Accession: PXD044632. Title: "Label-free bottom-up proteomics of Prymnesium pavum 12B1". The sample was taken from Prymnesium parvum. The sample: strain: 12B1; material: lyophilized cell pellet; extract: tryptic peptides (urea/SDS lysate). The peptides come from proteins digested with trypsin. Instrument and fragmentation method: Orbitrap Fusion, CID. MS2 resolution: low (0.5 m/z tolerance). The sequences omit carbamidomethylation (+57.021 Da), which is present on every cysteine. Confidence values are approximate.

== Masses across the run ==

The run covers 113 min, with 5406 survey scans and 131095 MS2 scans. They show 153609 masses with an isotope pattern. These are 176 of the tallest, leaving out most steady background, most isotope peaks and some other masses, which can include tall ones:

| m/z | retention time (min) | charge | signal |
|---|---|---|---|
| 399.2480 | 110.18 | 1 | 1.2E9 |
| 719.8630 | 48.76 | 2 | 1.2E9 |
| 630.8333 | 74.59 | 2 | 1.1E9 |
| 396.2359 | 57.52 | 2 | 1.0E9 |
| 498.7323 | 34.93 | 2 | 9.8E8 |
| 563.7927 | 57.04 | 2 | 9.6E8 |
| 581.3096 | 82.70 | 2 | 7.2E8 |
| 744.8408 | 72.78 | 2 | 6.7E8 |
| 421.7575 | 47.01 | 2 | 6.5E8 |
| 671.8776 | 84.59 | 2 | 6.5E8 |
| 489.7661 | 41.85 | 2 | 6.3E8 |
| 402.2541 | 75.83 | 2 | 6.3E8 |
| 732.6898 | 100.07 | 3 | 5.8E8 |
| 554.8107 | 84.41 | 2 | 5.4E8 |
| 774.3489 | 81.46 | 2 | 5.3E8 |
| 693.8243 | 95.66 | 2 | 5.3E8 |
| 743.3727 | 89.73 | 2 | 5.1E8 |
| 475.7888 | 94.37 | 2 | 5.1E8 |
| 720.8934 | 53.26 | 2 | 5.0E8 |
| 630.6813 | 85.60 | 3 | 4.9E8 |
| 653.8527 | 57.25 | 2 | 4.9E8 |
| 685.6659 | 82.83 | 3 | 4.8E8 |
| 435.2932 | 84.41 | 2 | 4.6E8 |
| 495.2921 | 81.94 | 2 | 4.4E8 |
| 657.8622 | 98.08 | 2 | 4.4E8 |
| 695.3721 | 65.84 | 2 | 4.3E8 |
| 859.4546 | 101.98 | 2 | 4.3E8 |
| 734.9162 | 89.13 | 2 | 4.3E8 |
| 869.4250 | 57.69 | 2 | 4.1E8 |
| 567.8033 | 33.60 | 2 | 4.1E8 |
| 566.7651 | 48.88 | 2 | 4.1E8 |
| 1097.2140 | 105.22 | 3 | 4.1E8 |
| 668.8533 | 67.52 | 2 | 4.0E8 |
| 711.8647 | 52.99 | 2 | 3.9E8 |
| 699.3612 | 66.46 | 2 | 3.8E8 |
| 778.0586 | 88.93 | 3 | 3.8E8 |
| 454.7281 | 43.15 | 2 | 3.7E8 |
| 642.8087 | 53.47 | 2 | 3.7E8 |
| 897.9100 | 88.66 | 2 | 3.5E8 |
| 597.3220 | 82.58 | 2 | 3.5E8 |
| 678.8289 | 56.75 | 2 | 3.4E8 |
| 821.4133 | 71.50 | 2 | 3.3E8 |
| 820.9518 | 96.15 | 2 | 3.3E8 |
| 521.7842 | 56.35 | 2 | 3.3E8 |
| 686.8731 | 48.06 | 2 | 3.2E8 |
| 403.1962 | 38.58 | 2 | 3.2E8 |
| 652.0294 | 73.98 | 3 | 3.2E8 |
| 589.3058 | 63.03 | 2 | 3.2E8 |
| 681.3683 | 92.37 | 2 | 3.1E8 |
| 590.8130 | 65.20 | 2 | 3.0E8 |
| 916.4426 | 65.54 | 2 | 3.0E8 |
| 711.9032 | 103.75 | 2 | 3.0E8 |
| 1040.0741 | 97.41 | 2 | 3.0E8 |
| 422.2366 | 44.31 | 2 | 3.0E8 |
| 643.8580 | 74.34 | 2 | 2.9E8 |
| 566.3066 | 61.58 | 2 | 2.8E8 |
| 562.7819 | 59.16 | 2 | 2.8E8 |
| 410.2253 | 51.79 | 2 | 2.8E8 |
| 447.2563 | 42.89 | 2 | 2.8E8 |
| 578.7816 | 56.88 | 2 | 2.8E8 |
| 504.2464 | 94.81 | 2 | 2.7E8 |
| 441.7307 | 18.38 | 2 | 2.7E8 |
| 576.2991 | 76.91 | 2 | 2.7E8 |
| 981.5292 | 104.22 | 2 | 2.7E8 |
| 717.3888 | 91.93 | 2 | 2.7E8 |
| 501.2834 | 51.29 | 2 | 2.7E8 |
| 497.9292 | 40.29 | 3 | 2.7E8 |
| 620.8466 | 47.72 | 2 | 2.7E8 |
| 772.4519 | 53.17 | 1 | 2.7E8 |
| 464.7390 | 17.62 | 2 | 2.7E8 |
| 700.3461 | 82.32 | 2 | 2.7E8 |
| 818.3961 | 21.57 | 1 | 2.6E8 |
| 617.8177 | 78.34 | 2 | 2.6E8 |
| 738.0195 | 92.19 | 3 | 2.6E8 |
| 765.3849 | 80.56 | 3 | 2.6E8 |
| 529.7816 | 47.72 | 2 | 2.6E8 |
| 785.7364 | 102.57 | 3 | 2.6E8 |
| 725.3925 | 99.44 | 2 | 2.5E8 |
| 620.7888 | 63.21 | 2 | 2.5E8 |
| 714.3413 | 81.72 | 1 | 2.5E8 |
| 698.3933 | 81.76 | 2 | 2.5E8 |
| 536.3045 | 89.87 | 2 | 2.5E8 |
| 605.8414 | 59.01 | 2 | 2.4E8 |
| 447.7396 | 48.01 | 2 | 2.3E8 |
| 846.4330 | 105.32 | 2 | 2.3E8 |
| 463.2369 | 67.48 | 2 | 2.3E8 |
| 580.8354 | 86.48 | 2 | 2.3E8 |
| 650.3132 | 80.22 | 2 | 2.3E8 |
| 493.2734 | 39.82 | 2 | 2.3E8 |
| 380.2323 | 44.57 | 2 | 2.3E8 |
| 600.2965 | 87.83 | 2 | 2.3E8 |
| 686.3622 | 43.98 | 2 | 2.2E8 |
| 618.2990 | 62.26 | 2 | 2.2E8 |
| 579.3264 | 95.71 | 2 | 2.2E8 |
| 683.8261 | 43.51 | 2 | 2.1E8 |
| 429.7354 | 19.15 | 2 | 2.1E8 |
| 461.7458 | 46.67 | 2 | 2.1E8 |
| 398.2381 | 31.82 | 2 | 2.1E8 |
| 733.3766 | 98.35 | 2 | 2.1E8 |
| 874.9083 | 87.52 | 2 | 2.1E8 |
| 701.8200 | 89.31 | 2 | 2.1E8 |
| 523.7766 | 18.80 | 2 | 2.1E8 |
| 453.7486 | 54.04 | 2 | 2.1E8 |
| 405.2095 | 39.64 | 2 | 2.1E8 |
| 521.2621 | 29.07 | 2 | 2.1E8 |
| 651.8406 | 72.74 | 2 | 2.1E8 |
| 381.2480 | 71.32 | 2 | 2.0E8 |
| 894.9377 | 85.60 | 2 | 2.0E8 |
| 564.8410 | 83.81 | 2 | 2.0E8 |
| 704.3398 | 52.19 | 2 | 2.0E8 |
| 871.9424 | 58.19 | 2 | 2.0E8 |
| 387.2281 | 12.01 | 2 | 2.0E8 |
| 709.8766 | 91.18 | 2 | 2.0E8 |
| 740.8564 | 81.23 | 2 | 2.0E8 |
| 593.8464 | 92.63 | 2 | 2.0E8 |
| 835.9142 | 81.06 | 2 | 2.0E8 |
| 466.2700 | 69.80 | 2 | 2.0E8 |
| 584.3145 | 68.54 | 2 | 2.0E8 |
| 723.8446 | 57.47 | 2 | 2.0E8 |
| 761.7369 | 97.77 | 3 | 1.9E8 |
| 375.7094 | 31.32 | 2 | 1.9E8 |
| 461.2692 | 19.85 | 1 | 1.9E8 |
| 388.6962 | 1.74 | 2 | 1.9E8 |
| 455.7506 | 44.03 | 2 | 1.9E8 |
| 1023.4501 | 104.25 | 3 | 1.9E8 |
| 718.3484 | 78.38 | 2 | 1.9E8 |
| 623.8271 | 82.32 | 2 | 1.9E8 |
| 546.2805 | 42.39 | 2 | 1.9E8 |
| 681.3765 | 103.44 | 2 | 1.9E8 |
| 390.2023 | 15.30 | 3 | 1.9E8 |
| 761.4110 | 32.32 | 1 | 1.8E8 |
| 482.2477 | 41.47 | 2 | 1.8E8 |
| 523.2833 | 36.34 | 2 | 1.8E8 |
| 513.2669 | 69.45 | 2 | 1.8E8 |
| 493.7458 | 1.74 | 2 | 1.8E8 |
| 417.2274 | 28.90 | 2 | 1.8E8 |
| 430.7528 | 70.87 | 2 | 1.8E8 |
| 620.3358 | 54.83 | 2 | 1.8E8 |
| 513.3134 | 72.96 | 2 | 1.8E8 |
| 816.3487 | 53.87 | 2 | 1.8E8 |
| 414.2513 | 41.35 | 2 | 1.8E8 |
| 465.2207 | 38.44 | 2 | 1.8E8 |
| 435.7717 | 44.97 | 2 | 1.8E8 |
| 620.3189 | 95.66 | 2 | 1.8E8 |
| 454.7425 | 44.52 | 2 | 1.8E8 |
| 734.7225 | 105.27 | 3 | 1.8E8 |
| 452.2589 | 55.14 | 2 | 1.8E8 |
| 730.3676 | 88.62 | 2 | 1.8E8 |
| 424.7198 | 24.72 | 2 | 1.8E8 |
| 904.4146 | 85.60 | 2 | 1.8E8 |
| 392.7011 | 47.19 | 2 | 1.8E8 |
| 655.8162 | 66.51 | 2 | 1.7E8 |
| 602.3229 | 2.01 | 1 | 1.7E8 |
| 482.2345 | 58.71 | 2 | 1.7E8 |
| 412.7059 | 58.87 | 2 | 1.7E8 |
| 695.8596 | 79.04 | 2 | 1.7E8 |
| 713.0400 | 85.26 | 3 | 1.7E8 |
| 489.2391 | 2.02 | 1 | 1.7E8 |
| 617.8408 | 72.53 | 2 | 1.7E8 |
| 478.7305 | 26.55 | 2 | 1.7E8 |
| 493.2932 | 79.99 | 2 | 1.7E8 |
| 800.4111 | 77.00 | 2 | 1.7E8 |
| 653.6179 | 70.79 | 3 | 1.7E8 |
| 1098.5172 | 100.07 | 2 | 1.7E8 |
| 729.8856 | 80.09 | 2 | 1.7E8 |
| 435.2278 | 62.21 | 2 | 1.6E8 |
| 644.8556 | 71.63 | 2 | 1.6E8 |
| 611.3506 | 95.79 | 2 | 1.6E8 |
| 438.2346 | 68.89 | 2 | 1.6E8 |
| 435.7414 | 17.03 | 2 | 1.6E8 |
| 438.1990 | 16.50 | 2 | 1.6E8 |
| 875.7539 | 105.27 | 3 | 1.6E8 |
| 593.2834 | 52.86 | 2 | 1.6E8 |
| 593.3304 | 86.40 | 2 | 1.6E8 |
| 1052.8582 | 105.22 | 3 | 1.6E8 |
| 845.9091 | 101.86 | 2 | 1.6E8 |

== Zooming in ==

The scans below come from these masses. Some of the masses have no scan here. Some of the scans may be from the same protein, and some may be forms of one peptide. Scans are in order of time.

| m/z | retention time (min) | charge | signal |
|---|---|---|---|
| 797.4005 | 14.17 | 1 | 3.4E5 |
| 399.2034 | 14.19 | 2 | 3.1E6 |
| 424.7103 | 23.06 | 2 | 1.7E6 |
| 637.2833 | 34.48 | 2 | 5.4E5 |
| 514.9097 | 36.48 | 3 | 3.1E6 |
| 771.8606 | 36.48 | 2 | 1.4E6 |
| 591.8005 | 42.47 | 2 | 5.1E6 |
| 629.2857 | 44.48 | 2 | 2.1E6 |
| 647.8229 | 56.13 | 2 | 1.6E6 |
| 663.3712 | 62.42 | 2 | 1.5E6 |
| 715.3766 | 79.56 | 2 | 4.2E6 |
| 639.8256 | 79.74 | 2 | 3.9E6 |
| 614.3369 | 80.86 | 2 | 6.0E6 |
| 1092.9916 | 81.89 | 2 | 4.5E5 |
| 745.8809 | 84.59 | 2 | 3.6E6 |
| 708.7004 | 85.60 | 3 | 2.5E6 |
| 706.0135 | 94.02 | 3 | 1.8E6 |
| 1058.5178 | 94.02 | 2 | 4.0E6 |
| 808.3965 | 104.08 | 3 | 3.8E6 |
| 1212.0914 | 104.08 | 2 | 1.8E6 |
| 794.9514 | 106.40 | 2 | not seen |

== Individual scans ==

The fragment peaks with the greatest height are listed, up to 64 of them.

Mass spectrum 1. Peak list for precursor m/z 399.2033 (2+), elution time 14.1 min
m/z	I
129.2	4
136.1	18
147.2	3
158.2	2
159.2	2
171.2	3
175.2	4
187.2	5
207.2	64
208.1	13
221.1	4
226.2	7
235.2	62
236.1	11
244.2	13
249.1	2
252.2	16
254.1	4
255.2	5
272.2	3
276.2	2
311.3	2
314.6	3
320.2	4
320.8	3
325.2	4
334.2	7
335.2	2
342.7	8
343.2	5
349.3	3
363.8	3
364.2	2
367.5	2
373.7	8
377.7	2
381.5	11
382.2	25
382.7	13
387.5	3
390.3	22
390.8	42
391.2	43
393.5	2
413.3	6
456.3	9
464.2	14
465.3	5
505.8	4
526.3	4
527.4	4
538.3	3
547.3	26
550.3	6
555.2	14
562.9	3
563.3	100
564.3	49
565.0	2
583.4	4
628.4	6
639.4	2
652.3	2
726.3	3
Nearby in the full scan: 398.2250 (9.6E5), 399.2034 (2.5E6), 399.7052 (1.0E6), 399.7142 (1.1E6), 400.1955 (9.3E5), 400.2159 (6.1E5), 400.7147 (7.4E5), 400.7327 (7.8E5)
Explained peaks: {"y1": 147.2, "y3": 349.3, "y4": 464.2, "y5": 563.3, "y6": 726.3, "b2": 235.2, "b3": 334.2, "b5": 550.3, "y1-H2O": 129.2, "a2": 207.2, "prec-H2O^2": 390.3, "immonium Y": 136.1, "y4 M+1": 465.3, "y5 M+1": 564.3}
Interpretation: AYVDTTK, firm
From: Phospholipase B-like (AB1Y20_011495, A0AB34IJY7)

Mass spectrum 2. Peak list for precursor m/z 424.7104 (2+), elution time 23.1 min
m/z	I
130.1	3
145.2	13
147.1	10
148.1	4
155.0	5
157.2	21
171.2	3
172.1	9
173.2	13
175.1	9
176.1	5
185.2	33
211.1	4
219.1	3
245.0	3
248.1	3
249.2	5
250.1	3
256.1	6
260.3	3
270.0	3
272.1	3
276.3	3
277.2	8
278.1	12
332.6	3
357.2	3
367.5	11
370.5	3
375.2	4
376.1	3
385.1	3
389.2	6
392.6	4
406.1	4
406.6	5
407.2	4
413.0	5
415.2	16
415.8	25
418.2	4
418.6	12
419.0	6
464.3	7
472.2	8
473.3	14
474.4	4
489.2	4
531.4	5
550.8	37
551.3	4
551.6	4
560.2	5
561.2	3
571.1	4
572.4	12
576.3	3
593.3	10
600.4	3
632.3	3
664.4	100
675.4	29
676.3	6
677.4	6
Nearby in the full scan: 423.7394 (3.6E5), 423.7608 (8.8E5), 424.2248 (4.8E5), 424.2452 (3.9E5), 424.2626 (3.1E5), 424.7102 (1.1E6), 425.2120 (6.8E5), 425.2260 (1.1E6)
Explained peaks: {"y1": 147.1, "y2": 278.1, "y4": 464.3, "y5": 593.3, "y6": 664.4, "b2": 185.2, "b3": 256.1, "y1-NH3": 130.1, "y5-NH3": 576.3, "a2": 157.2, "prec-H2O^2": 415.8}
Interpretation: ALAEGEMK, firm
From: Distal membrane arm assembly complex 2-like protein (AB1Y20_000306, A0AB34K5Y9)

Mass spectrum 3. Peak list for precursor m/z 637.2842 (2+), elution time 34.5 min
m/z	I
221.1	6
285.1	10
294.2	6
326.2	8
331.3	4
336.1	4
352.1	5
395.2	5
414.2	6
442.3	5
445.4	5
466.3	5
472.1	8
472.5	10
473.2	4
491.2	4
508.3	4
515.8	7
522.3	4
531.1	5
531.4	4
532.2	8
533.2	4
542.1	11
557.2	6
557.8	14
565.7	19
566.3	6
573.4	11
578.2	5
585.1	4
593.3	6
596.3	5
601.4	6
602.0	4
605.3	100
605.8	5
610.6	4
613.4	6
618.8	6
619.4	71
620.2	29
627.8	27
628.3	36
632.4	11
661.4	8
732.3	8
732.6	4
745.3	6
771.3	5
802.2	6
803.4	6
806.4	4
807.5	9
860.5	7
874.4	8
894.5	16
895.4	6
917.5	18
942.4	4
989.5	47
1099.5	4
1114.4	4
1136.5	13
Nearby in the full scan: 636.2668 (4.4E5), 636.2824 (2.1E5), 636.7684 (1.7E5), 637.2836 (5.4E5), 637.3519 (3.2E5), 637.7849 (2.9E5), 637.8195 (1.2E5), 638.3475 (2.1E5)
Explained peaks: {"y4": 472.5, "y5": 632.4, "y7": 874.4, "y8": 989.5, "y9": 1136.5, "b2": 285.1, "b6": 802.2, "b9": 1099.5, "prec-H2O^2": 628.3}
Interpretation: HM[+15.9949]DELCPISR, firm
From: Phospholipase B-like (AB1Y20_011495, A0AB34IJY7)

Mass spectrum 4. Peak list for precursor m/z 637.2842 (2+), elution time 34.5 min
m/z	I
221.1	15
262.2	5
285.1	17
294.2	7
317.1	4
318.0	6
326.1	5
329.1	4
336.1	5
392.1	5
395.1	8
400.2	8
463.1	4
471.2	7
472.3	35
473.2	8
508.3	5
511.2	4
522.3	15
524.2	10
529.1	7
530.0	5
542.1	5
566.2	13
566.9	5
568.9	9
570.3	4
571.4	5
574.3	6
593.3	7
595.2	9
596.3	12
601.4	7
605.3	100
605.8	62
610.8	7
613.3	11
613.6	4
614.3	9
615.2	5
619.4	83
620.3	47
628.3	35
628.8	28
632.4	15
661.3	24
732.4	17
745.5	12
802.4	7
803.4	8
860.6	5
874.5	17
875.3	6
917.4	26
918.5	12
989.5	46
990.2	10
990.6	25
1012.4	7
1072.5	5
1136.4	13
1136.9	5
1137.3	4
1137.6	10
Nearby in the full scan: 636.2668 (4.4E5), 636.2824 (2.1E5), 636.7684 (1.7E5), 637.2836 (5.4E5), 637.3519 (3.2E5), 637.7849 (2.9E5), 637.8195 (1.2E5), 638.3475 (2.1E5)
The same precursor as scan 3 and at about the same time. Shared peaks include scan 3's b2, b6, y4, y5, y7, y8 and y9.
Explained peaks: {"y2": 262.2, "y4": 472.3, "y5": 632.4, "y6": 745.5, "y7": 874.5, "y8": 989.5, "y9": 1136.4, "y9^2": 568.9, "b2": 285.1, "b3": 400.2, "b4": 529.1, "b6": 802.4, "b8": 1012.4, "b4-H2O": 511.2, "prec-H2O^2": 628.3, "y4 M+1": 473.2}
Interpretation: HM[+15.9949]DELCPISR, firm
From: Phospholipase B-like (AB1Y20_011495, A0AB34IJY7)

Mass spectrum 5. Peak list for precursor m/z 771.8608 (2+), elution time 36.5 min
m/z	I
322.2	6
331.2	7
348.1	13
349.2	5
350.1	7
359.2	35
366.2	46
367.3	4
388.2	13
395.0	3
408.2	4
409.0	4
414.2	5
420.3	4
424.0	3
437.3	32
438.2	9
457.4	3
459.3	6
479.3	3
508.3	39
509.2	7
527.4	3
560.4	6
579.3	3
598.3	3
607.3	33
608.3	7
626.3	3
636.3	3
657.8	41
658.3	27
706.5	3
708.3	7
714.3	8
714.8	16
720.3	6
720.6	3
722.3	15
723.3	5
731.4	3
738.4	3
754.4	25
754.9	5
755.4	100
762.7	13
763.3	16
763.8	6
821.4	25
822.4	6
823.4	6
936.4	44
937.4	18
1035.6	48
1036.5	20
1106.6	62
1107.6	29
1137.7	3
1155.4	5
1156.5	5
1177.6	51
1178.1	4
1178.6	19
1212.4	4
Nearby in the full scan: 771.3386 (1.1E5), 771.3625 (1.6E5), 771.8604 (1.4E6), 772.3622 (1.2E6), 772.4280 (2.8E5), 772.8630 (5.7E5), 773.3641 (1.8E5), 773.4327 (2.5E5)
Explained peaks: {"y3": 331.2, "y4": 388.2, "y5": 459.3, "y6": 560.4, "y7": 720.3, "y8": 821.4, "y9": 936.4, "y10": 1035.6, "y11": 1106.6, "y12": 1177.6, "y13^2": 657.8, "y14^2": 714.8, "b3": 366.2, "b4": 437.3, "b5": 508.3, "b6": 607.3, "b7": 722.3, "b8": 823.4, "b11": 1155.4, "b12": 1212.4, "b3-H2O": 348.1, "a6": 579.3, "prec-H2O^2": 762.7, "b3 M+1": 367.3, "b4 M+1": 438.2, "b5 M+1": 509.2, "b6 M+1": 608.3, "b7 M+1": 723.3, "y8 M+1": 822.4, "y9 M+1": 937.4, "y10 M+1": 1036.5, "y11 M+1": 1107.6}
Interpretation: DIHAAVDTCTAGPSK, firm
From: Phospholipase B-like (AB1Y20_011495, A0AB34IJY7)

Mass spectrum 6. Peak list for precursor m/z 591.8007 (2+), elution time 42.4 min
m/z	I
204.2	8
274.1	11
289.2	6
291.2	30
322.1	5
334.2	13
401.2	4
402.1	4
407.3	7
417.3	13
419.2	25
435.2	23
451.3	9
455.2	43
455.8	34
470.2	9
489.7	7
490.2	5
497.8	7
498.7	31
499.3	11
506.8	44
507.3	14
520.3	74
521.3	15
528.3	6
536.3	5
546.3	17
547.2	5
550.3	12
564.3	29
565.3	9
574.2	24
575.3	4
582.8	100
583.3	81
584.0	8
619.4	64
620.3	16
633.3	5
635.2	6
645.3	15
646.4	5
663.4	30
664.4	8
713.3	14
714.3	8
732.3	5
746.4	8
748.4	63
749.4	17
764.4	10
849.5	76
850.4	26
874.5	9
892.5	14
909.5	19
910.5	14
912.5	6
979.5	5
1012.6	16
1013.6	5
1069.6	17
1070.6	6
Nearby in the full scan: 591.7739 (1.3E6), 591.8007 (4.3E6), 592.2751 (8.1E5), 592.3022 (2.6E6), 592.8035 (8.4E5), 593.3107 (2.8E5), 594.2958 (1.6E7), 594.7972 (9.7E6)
Explained peaks: {"y2": 204.2, "y3": 291.2, "y4": 419.2, "y5": 520.3, "y6": 619.4, "y7": 748.4, "y8": 849.5, "y9": 1012.6, "y9^2": 506.8, "y10": 1069.6, "b3": 334.2, "b4": 435.2, "b5": 564.3, "b6": 663.4, "b7": 764.4, "b8": 892.5, "b9": 979.5, "y3-NH3": 274.1, "y4-H2O": 401.2, "y9-H2O^2": 497.8, "b4-H2O": 417.3, "b5-H2O": 546.3, "b6-H2O": 645.3, "b7-H2O": 746.4, "b8-H2O": 874.5, "a4": 407.3, "a5": 536.3, "prec-H2O^2": 582.8, "y5 M+1": 521.3, "b5-H2O M+1": 547.2, "b5 M+1": 565.3, "y6 M+1": 620.3, "b6 M+1": 664.4, "y7 M+1": 749.4, "y8 M+1": 850.4, "y9 M+1": 1013.6, "y10 M+1": 1070.6}
Interpretation: LGYTEVTQSGK, firm
From: Distal membrane arm assembly complex 2-like protein (AB1Y20_000306, A0AB34K5Y9)

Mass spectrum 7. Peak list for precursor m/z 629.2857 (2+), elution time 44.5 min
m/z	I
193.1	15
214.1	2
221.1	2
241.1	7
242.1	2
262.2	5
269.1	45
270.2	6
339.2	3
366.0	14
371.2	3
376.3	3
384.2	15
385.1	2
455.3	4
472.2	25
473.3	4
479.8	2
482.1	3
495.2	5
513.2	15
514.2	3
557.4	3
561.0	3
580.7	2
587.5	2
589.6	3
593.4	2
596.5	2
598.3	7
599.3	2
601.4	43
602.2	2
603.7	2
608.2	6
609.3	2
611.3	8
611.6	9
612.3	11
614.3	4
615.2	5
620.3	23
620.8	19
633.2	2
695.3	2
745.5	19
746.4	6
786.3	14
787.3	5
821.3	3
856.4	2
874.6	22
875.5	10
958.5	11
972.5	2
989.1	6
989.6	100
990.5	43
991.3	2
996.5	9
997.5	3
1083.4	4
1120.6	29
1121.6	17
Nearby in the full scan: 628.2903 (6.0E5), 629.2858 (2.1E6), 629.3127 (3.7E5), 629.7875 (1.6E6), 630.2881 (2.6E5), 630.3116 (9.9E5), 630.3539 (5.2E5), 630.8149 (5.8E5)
Relative to scan 3, this peptide measures about 16.00 Da lighter. Recurring here: scan 3's y4, y7 and y8. Shifted by that mass: scan 3's b2 to 269.1, b6 to 786.3, b9 to 1083.4, y9 to 1120.6.
Explained peaks: {"y2": 262.2, "y4": 472.2, "y6": 745.5, "y7": 874.6, "y8": 989.6, "y9": 1120.6, "b2": 269.1, "b3": 384.2, "b4": 513.2, "b6": 786.3, "b8": 996.5, "b9": 1083.4, "y4-NH3": 455.3, "y5-H2O": 614.3, "y7-H2O": 856.4, "y8-NH3": 972.5, "b3-H2O": 366.0, "b5-H2O": 608.2, "a2": 241.1, "a5": 598.3, "prec-H2O^2": 620.3, "b3 M+1": 385.1, "y4 M+1": 473.3, "b4 M+1": 514.2, "b5-H2O M+1": 609.3, "y6 M+1": 746.4, "b6 M+1": 787.3, "y7 M+1": 875.5, "y8 M+1": 990.5, "b8 M+1": 997.5, "y9 M+1": 1121.6}
Interpretation: HMDELCPISR, firm
From: Phospholipase B-like (AB1Y20_011495, A0AB34IJY7)

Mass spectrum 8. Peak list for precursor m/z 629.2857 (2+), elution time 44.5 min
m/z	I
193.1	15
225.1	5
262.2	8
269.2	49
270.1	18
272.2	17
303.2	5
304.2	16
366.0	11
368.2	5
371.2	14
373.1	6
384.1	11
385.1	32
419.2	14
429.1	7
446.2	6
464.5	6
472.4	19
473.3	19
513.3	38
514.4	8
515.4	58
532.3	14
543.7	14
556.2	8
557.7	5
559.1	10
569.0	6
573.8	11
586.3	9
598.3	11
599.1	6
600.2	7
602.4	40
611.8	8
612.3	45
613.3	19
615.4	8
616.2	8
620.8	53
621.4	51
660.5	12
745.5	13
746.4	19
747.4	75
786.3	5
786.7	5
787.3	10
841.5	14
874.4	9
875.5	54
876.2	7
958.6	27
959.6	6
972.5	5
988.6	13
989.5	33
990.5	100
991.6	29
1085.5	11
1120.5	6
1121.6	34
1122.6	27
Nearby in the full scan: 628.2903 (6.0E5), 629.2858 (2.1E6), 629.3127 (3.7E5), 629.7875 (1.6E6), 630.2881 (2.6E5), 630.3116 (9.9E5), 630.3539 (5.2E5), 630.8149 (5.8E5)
The same precursor as scan 7 and at about the same time. The peaks in common include scan 7's b4, b6, y2, y4, y6, y7, y8 and y9.
Explained peaks: {"y2": 262.2, "y4": 472.4, "y6": 745.5, "y7": 874.4, "y8": 989.5, "y9": 1120.5, "b2": 269.2, "b3": 384.1, "b4": 513.3, "b6": 786.3, "y5-NH3": 615.4, "y8-NH3": 972.5, "b3-H2O": 366.0, "a5": 598.3, "b4 M+1": 514.4}
Interpretation: HMDELCPISR, firm
From: Phospholipase B-like (AB1Y20_011495, A0AB34IJY7)

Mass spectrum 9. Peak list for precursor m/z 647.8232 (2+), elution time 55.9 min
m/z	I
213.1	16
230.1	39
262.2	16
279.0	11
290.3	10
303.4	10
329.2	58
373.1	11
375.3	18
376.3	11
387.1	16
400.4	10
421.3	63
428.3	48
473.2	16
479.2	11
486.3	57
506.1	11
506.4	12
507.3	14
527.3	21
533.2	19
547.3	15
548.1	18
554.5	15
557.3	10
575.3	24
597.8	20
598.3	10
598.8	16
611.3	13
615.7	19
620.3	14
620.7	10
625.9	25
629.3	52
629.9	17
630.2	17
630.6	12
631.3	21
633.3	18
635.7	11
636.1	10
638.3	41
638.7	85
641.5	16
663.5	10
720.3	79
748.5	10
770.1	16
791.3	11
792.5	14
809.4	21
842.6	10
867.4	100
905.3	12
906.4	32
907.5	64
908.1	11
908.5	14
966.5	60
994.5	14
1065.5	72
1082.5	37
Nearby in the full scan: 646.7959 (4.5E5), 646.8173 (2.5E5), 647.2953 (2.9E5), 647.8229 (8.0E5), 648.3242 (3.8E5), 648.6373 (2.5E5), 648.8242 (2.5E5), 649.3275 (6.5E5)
Explained peaks: {"y2": 290.3, "y4": 486.3, "y5": 633.3, "y6": 720.3, "y7": 867.4, "y8": 966.5, "y9": 1065.5, "b2": 230.1, "b3": 329.2, "b4": 428.3, "b5": 575.3, "b7": 809.4, "b8": 906.4, "b2-NH3": 213.1, "b5-H2O": 557.3, "b7-H2O": 791.3, "a5": 547.3, "prec-H2O^2": 638.7}
Interpretation: TQVVFSM[+15.9949]PVDR, firm
From: Phospholipase B-like (AB1Y20_011495, A0AB34IJY7)

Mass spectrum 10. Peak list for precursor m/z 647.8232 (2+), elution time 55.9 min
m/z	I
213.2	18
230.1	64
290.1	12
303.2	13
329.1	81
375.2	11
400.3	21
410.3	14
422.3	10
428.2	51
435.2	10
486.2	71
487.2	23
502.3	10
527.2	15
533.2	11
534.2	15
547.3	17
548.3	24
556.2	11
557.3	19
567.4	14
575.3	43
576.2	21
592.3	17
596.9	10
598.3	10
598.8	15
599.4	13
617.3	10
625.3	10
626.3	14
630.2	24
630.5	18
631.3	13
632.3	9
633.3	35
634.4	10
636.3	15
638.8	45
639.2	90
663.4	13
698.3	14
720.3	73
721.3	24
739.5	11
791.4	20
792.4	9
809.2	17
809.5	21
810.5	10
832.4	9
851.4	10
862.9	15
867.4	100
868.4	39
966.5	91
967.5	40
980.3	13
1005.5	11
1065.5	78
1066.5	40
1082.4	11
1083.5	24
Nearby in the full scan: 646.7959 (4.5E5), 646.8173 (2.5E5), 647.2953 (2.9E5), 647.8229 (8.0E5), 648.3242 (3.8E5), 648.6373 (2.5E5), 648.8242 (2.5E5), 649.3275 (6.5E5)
The same precursor as scan 9 and at about the same time. The peaks in common include scan 9's b5, y2, y4, y5, y6, y7, y8 and y9.
Explained peaks: {"y2": 290.1, "y4": 486.2, "y5": 633.3, "y6": 720.3, "y7": 867.4, "y8": 966.5, "y9": 1065.5, "y9^2": 533.2, "b2": 230.1, "b3": 329.1, "b4": 428.2, "b5": 575.3, "b9": 1005.5, "b4-H2O": 410.3, "b5-H2O": 557.3, "b7-H2O": 791.4, "a4": 400.3, "a5": 547.3, "prec-H2O^2": 639.2, "y4 M+1": 487.2, "b5 M+1": 576.2, "y5 M+1": 634.4, "y6 M+1": 721.3, "b7-H2O M+1": 792.4, "y7 M+1": 868.4, "y8 M+1": 967.5, "y9 M+1": 1066.5}
Interpretation: TQVVFSM[+15.9949]PVDR, firm
From: Phospholipase B-like (AB1Y20_011495, A0AB34IJY7)

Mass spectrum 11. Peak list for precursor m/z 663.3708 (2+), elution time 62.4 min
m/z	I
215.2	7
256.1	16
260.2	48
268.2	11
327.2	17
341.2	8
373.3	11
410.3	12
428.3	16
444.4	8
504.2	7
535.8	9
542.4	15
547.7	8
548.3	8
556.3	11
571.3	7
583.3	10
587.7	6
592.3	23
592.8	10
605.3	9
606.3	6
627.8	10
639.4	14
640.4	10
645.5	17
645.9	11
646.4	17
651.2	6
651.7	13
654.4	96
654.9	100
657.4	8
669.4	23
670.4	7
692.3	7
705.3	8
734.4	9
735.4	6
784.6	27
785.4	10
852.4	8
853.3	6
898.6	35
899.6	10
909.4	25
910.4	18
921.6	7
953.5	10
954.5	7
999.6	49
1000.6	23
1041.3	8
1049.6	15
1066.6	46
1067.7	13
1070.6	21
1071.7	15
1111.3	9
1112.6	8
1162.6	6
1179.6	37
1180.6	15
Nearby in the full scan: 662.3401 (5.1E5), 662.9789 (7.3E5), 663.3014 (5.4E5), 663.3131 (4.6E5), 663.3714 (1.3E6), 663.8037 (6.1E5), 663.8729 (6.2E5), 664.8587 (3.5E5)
Explained peaks: {"y2": 260.2, "y3": 373.3, "y4": 444.4, "y6": 669.4, "y7": 784.6, "y8": 898.6, "y9": 999.6, "y10": 1070.6, "y10^2": 535.8, "y11^2": 592.3, "y12^2": 627.8, "b3": 256.1, "b4": 327.2, "b5": 428.3, "b6": 542.4, "b7": 657.4, "b10": 953.5, "b11": 1066.6, "b12": 1179.6, "b5-H2O": 410.3, "b7-H2O": 639.4, "b11-NH3": 1049.6, "b12-NH3": 1162.6, "prec-H2O^2": 654.4, "y6 M+1": 670.4, "y7 M+1": 785.4, "y8 M+1": 899.6, "b10 M+1": 954.5, "y9 M+1": 1000.6, "b11 M+1": 1067.7, "y10 M+1": 1071.7, "b12 M+1": 1180.6}
Interpretation: AALATNDPQAIIK, firm
From: Uncharacterized protein (AB1Y20_003958, A0AB34J8J3)

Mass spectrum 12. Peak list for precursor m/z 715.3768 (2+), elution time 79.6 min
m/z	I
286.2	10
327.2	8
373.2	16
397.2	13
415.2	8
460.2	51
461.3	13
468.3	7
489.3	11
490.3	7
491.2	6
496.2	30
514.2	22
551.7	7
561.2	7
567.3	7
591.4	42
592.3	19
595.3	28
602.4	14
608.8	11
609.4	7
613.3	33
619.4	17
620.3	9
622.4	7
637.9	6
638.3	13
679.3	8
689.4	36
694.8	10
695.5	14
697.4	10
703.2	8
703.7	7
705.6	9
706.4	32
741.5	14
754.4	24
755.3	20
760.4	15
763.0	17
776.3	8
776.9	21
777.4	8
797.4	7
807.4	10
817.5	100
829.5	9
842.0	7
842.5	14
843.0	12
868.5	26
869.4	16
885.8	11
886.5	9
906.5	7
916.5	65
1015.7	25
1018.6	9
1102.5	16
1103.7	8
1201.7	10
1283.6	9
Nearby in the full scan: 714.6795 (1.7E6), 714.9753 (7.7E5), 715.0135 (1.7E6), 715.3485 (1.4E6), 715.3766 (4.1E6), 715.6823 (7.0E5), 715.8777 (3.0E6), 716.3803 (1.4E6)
Explained peaks: {"y4": 489.3, "y5": 602.4, "y6": 689.4, "y7": 760.4, "y8": 817.5, "y9": 916.5, "y10": 1015.7, "y12": 1201.7, "b3": 286.2, "b4": 415.2, "b5": 514.2, "b6": 613.3, "b8": 741.5, "b13": 1283.6, "b4-H2O": 397.2, "b5-H2O": 496.2, "b6-H2O": 595.3, "prec-H2O^2": 706.4}
Interpretation: EVGEVVGASLNDIK, firm
From: Ubiquitin (AB1Y20_022482, A0AB34JJ48)

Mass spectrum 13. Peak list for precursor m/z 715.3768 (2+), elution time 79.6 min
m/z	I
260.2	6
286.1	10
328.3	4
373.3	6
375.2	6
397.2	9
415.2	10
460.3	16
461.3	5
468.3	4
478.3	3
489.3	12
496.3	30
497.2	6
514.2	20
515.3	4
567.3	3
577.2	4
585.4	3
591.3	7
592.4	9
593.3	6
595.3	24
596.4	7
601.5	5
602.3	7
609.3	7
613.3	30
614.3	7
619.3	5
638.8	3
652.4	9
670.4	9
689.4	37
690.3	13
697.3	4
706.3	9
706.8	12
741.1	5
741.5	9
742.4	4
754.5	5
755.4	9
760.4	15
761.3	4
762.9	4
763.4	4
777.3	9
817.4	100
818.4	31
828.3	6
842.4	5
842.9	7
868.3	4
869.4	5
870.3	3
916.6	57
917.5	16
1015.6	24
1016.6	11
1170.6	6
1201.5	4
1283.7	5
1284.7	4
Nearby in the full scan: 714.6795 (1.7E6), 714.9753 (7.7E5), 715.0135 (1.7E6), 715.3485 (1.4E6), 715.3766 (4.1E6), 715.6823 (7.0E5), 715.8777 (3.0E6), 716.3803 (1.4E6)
The same precursor as scan 12 and at about the same time. The peaks in common include that scan's b8, y4, y5, y6, y7, y8, y9 and y10.
Explained peaks: {"y2": 260.2, "y3": 375.2, "y4": 489.3, "y5": 602.3, "y6": 689.4, "y7": 760.4, "y8": 817.4, "y9": 916.6, "y10": 1015.6, "y12^2": 601.5, "b3": 286.1, "b4": 415.2, "b5": 514.2, "b6": 613.3, "b7": 670.4, "b8": 741.5, "b9": 828.3, "b12": 1170.6, "y12-H2O^2": 592.4, "b4-H2O": 397.2, "b5-H2O": 496.3, "b6-H2O": 595.3, "b7-H2O": 652.4, "prec-H2O^2": 706.3, "b5 M+1": 515.3, "b6-H2O M+1": 596.4, "b6 M+1": 614.3, "y6 M+1": 690.3, "y7 M+1": 761.3, "y8 M+1": 818.4, "y9 M+1": 917.5, "y10 M+1": 1016.6}
Interpretation: EVGEVVGASLNDIK, firm
From: Ubiquitin (AB1Y20_022482, A0AB34JJ48)

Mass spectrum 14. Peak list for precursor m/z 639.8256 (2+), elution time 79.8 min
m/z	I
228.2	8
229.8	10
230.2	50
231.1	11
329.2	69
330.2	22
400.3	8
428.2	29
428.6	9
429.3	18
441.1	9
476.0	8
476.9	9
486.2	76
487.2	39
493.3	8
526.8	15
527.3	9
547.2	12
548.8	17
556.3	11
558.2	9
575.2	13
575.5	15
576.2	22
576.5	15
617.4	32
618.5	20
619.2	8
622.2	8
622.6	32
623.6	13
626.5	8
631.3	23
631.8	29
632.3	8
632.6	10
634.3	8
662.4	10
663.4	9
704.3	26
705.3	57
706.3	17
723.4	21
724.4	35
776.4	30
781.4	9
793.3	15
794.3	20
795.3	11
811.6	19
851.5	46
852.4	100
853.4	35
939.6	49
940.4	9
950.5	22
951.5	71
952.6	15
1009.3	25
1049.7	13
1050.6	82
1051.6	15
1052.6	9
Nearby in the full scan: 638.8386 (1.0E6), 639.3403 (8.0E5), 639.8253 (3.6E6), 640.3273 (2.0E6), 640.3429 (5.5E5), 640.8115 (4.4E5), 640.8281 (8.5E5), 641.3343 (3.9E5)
Against scan 9, this peptide measures about 16.00 Da lighter. The peaks in common include scan 9's b2, b3, b4, b5 and y4. Shifted by that mass: scan 9's b7 to 793.3, y5 to 617.4, y6 to 704.3, y7 to 851.5, y8 to 950.5.
Explained peaks: {"y4": 486.2, "y5": 617.4, "y6": 704.3, "y7": 851.5, "y8": 950.5, "y8^2": 476.0, "y9": 1049.7, "b2": 230.2, "b3": 329.2, "b4": 428.2, "b5": 575.2, "b6": 662.4, "b7": 793.3, "b5-NH3": 558.2, "b7-NH3": 776.4, "a4": 400.3, "a6": 634.3}
Interpretation: TQVVFSMPVDR, firm
From: Phospholipase B-like (AB1Y20_011495, A0AB34IJY7)

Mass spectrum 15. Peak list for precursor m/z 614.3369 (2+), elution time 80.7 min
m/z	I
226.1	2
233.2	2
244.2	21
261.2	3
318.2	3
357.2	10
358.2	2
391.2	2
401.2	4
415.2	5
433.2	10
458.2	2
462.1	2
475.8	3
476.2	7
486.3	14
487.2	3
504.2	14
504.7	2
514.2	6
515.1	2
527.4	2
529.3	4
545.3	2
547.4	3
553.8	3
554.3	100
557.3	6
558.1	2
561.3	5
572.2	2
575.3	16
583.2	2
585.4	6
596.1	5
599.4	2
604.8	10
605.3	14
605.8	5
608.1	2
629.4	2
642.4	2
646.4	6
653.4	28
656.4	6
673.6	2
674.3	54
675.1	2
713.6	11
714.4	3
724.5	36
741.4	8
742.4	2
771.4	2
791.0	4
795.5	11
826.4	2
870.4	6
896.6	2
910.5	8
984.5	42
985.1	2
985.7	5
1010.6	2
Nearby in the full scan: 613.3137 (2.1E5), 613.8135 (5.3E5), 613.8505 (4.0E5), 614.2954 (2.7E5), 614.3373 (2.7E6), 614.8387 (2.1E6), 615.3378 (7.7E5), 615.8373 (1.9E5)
Explained peaks: {"y2": 244.2, "y5": 554.3, "y6": 653.4, "y7": 724.5, "y8": 795.5, "y9": 910.5, "y10^2": 529.3, "b3": 318.2, "b4": 433.2, "b5": 504.2, "b6": 575.3, "b7": 674.3, "b8": 771.4, "b10": 984.5, "y2-H2O": 226.1, "b4-H2O": 415.2, "b5-H2O": 486.3, "b6-H2O": 557.3, "b7-H2O": 656.4, "a5": 476.2, "a7": 646.4, "prec-H2O^2": 605.3, "b6-H2O M+1": 558.1}
Interpretation: LGFDAAVPNVPK, firm
From: Glutathione transferase (AB1Y20_009308, A0AB34K440)

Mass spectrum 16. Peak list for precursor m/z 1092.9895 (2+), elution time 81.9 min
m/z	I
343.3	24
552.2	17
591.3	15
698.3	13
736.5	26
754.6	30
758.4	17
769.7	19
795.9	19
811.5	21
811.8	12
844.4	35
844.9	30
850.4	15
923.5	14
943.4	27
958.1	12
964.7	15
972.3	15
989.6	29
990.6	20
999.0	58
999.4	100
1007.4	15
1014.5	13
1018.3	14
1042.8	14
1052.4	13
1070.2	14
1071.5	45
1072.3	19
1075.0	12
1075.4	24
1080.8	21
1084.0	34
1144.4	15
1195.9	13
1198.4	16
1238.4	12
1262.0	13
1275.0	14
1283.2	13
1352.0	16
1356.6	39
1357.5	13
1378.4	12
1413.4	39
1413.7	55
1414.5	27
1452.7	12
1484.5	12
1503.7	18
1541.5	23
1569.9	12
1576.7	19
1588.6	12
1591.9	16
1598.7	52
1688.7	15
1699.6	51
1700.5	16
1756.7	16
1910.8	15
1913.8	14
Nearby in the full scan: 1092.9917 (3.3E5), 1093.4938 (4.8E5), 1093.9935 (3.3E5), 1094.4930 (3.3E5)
Explained peaks: {"y3": 343.3, "y5": 591.3, "y11": 1356.6, "y12": 1413.7, "y13": 1484.5, "y14": 1541.5, "y15": 1598.7, "y16": 1699.6, "y16^2": 850.4, "y19^2": 999.4, "b19": 1913.8, "b10-H2O": 811.5, "b16-H2O": 1576.7, "y6 or b9-H2O": 754.6, "prec-H2O^2": 1084.0, "y11 M+1": 1357.5, "y12 M+1": 1414.5, "y16 M+1": 1700.5}
Interpretation: STPSLTGGAGPECESYTFAPR, firm
From: Uncharacterized protein (AB1Y20_003958, A0AB34J8J3)

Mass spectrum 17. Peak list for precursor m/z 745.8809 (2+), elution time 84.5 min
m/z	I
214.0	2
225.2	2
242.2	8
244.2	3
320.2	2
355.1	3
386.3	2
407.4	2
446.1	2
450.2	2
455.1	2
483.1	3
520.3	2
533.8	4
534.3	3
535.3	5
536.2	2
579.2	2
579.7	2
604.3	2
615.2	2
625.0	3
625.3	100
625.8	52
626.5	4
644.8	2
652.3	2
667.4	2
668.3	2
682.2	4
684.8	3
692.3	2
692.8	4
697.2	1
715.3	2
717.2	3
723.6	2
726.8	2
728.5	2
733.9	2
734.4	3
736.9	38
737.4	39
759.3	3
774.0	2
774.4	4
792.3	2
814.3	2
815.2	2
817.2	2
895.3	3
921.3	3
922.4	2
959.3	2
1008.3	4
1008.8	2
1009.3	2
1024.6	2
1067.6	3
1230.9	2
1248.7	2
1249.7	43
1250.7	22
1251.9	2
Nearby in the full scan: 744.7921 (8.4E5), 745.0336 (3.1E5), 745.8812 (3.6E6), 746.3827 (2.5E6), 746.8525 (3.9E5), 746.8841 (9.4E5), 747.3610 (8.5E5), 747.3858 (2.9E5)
Explained peaks: {"y2": 244.2, "y3": 407.4, "y5": 535.3, "y9": 1024.6, "y12": 1249.7, "y12^2": 625.3, "b2": 242.2, "b11-NH3": 1067.6, "prec-H2O^2": 736.9, "y5 M+1": 536.2, "y12 M+1": 1250.7}
Interpretation: QIPGAENVFGAYPK, firm
From: Glutathione transferase (AB1Y20_009308, A0AB34K440)

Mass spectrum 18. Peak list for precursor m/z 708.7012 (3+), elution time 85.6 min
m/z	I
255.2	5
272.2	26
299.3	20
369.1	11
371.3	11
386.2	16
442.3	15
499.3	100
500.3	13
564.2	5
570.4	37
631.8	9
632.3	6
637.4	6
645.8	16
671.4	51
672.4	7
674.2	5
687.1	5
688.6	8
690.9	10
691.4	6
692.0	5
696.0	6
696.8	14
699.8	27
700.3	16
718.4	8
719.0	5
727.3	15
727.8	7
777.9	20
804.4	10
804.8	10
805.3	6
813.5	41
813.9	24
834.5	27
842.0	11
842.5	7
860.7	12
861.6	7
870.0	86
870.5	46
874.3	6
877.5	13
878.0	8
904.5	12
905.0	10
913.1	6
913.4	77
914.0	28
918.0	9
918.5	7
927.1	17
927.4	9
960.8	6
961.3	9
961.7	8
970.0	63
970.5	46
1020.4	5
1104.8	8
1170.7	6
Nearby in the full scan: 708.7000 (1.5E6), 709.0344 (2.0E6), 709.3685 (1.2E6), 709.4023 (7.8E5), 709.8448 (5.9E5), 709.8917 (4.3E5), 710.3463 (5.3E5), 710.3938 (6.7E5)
Explained peaks: {"y2": 272.2, "y3": 371.3, "y4": 442.3, "y5": 499.3, "y6": 570.4, "y7": 671.4, "y8": 834.5, "y12^2": 631.8, "y13^2": 699.8, "y17^2": 870.0, "y18^2": 913.4, "y19^2": 970.0, "b3": 299.3, "b4": 386.2, "b13^2": 645.8, "b14^2": 727.3, "b15^2": 777.9, "b16^2": 813.5, "b17^2": 842.0, "b18^2": 877.5, "b19^2": 927.1, "y2-NH3": 255.2, "y13-H2O^2": 690.9, "y18-H2O^2": 904.5, "b14-H2O^2": 718.4, "b16-H2O^2": 804.4, "b19-H2O^2": 918.0, "y5 M+1": 500.3, "y7 M+1": 672.4}
Interpretation: GQLSPGSVHGALWYTAGAVPR, firm
From: Phospholipase B-like (AB1Y20_011495, A0AB34IJY7)

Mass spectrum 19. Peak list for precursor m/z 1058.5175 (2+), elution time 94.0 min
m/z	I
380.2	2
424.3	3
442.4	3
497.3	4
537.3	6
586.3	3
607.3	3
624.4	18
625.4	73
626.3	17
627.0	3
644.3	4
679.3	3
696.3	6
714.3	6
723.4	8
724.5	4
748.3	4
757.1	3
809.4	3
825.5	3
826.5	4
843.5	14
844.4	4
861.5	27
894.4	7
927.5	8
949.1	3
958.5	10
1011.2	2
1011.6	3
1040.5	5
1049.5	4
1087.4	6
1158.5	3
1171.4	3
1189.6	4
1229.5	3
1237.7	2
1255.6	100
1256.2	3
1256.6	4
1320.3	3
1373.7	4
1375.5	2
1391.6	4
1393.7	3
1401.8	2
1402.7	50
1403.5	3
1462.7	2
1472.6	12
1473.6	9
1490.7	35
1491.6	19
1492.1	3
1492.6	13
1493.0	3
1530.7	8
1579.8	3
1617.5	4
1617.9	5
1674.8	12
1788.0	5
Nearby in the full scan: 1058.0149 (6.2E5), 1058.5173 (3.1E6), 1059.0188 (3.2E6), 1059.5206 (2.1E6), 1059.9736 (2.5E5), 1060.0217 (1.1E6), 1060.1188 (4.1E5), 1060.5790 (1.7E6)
Explained peaks: {"y5": 537.3, "y6": 624.4, "y7": 723.4, "y9": 927.5, "y11": 1158.5, "y12": 1255.6, "y13": 1402.7, "y14": 1530.7, "y15": 1617.9, "y15^2": 809.4, "y16": 1674.8, "y17": 1788.0, "y17^2": 894.4, "b4": 442.4, "b6": 586.3, "b7": 714.3, "b8": 861.5, "b9": 958.5, "b11": 1189.6, "b13": 1393.7, "b15": 1579.8, "y6-NH3": 607.3, "y12-H2O": 1237.7, "b4-H2O": 424.3, "b7-H2O": 696.3, "b8-H2O": 843.5, "b10-H2O": 1011.6, "b12-NH3": 1229.5, "prec-H2O^2": 1049.5, "y7 M+1": 724.5}
Interpretation: SLQLGSQFPACGFVSSTTTK, firm
From: Phospholipase B-like (AB1Y20_011495, A0AB34IJY7)

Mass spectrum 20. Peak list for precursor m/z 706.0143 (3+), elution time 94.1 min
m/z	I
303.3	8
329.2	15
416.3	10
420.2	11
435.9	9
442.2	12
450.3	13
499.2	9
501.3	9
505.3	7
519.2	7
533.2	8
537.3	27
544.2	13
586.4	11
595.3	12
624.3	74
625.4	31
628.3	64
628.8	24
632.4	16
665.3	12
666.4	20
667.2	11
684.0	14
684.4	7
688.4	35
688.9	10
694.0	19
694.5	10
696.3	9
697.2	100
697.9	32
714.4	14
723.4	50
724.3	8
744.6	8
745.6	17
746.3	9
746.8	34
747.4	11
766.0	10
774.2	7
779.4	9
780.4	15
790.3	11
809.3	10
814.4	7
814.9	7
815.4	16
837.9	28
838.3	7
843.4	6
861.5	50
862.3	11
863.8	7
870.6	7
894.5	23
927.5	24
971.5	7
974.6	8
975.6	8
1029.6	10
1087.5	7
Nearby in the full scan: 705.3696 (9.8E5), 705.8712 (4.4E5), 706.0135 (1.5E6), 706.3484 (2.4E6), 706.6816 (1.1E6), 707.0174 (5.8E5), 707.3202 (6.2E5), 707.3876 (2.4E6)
The same neutral mass as scan 19, at another charge and at about the same time. The peaks in common include that scan's b7, b8, y5, y6, y7, y9, y15^2 and y17^2.
Explained peaks: {"y4": 450.3, "y5": 537.3, "y6": 624.3, "y7": 723.4, "y8": 870.6, "y8^2": 435.9, "y9": 927.5, "y10": 1087.5, "y10^2": 544.2, "y12^2": 628.3, "y14^2": 766.0, "y15^2": 809.3, "y16^2": 837.9, "y17^2": 894.5, "b3": 329.2, "b4": 442.2, "b5": 499.2, "b7": 714.4, "b8": 861.5, "b10": 1029.6, "b11^2": 595.3, "b13^2": 697.2, "b14^2": 746.8, "b15^2": 790.3, "y5-H2O": 519.2, "b7-H2O": 696.3, "b8-H2O": 843.4, "b13-H2O^2": 688.4, "b6 or b11-H2O^2": 586.4, "y6 M+1": 625.4, "y7 M+1": 724.3, "b8 M+1": 862.3}
Interpretation: SLQLGSQFPACGFVSSTTTK, firm
From: Phospholipase B-like (AB1Y20_011495, A0AB34IJY7)

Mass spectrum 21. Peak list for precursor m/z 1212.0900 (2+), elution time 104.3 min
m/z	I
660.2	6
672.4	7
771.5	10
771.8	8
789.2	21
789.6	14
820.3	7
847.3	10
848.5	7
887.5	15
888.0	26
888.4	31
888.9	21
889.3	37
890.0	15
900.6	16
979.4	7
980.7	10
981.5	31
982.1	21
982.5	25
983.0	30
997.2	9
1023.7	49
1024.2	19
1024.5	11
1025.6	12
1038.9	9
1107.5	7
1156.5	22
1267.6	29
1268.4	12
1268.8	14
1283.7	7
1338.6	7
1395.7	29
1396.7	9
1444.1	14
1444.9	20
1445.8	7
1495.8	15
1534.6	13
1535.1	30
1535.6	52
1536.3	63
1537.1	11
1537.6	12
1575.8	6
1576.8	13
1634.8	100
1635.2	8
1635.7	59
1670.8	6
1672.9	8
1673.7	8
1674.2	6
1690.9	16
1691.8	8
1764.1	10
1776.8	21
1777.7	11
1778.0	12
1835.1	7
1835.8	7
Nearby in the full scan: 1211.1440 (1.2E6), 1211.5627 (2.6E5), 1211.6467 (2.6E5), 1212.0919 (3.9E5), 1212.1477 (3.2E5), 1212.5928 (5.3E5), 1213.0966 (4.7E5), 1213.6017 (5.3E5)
Explained peaks: {"y10": 1267.6, "y11": 1338.6, "y12": 1395.7, "y14": 1537.6, "y15": 1634.8, "b7": 660.2, "b8": 789.2, "b13": 1156.5, "b8-H2O": 771.5, "y10 M+1": 1268.4, "y12 M+1": 1396.7}
Interpretation: FIDAAAAEPAAGAPYLLEENYAR, good
From: DUF3419 family protein (AB1Y20_011509, A0AB34IK01)

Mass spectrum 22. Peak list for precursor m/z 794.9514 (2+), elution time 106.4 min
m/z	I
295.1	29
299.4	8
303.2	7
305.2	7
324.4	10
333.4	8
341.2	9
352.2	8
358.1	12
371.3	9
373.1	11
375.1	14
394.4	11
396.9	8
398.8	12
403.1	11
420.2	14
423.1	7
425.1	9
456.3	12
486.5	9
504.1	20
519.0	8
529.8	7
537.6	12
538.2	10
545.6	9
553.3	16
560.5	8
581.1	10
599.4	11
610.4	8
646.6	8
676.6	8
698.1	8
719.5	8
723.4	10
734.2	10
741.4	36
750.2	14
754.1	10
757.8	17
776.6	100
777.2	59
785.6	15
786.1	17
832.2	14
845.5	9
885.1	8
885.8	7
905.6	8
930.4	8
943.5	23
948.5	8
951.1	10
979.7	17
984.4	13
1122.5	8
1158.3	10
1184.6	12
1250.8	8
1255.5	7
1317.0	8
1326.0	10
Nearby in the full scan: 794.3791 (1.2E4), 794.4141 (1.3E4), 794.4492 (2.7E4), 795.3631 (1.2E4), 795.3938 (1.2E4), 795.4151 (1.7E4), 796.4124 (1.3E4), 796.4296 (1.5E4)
Explained peaks: -
Interpretation: no reliable match

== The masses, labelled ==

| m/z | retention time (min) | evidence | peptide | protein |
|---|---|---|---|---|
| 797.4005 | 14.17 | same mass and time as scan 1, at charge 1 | AYVDTTK | Phospholipase B-like (A0AB34IJY7) |
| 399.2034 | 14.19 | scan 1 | AYVDTTK | Phospholipase B-like (A0AB34IJY7) |
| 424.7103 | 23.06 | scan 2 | ALAEGEMK | Distal membrane arm assembly complex 2-like protein (A0AB34K5Y9) |
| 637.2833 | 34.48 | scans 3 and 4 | HM[+15.9949]DELCPISR | Phospholipase B-like (A0AB34IJY7) |
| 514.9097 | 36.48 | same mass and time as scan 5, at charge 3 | DIHAAVDTCTAGPSK | Phospholipase B-like (A0AB34IJY7) |
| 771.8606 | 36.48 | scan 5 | DIHAAVDTCTAGPSK | Phospholipase B-like (A0AB34IJY7) |
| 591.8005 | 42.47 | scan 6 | LGYTEVTQSGK | Distal membrane arm assembly complex 2-like protein (A0AB34K5Y9) |
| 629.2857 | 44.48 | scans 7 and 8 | HMDELCPISR | Phospholipase B-like (A0AB34IJY7) |
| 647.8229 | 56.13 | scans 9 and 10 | TQVVFSM[+15.9949]PVDR | Phospholipase B-like (A0AB34IJY7) |
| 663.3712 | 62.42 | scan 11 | AALATNDPQAIIK | Uncharacterized protein (A0AB34J8J3) |
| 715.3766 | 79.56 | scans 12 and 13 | EVGEVVGASLNDIK | Ubiquitin (A0AB34JJ48) |
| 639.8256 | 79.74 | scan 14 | TQVVFSMPVDR | Phospholipase B-like (A0AB34IJY7) |
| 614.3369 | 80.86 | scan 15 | LGFDAAVPNVPK | Glutathione transferase (A0AB34K440) |
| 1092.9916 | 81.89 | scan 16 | STPSLTGGAGPECESYTFAPR | Uncharacterized protein (A0AB34J8J3) |
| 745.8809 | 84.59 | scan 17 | QIPGAENVFGAYPK | Glutathione transferase (A0AB34K440) |
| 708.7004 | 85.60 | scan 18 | GQLSPGSVHGALWYTAGAVPR | Phospholipase B-like (A0AB34IJY7) |
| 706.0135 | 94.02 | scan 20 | SLQLGSQFPACGFVSSTTTK | Phospholipase B-like (A0AB34IJY7) |
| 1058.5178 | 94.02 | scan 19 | SLQLGSQFPACGFVSSTTTK | Phospholipase B-like (A0AB34IJY7) |
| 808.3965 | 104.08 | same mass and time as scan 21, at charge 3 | FIDAAAAEPAAGAPYLLEENYAR | DUF3419 family protein (A0AB34IK01) |
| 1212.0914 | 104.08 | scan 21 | FIDAAAAEPAAGAPYLLEENYAR | DUF3419 family protein (A0AB34IK01) |
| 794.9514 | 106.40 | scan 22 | no label | - |

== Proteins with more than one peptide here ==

- Scans 1, 3, 4, 5, 7, 8, 9, 10, 14, 18, 19 and 20: 6 peptides of Phospholipase B-like (AB1Y20_011495, A0AB34IJY7). These scans cover residues 143-163, 170-179, 214-248, 312-318 and 328-338 of its 514 residues.
- Scans 2 and 6: 2 peptides of Distal membrane arm assembly complex 2-like protein (AB1Y20_000306, A0AB34K5Y9). These scans cover residues 192-199 and 270-280 of its 309 residues.
- Scans 11 and 16: 2 peptides of Uncharacterized protein (AB1Y20_003958, A0AB34J8J3). These scans cover residues 281-293 and 346-366 of its 366 residues.
- Scans 15 and 17: 2 peptides of Glutathione transferase (AB1Y20_009308, A0AB34K440). These scans cover residues 131-142 and 226-239 of its 290 residues.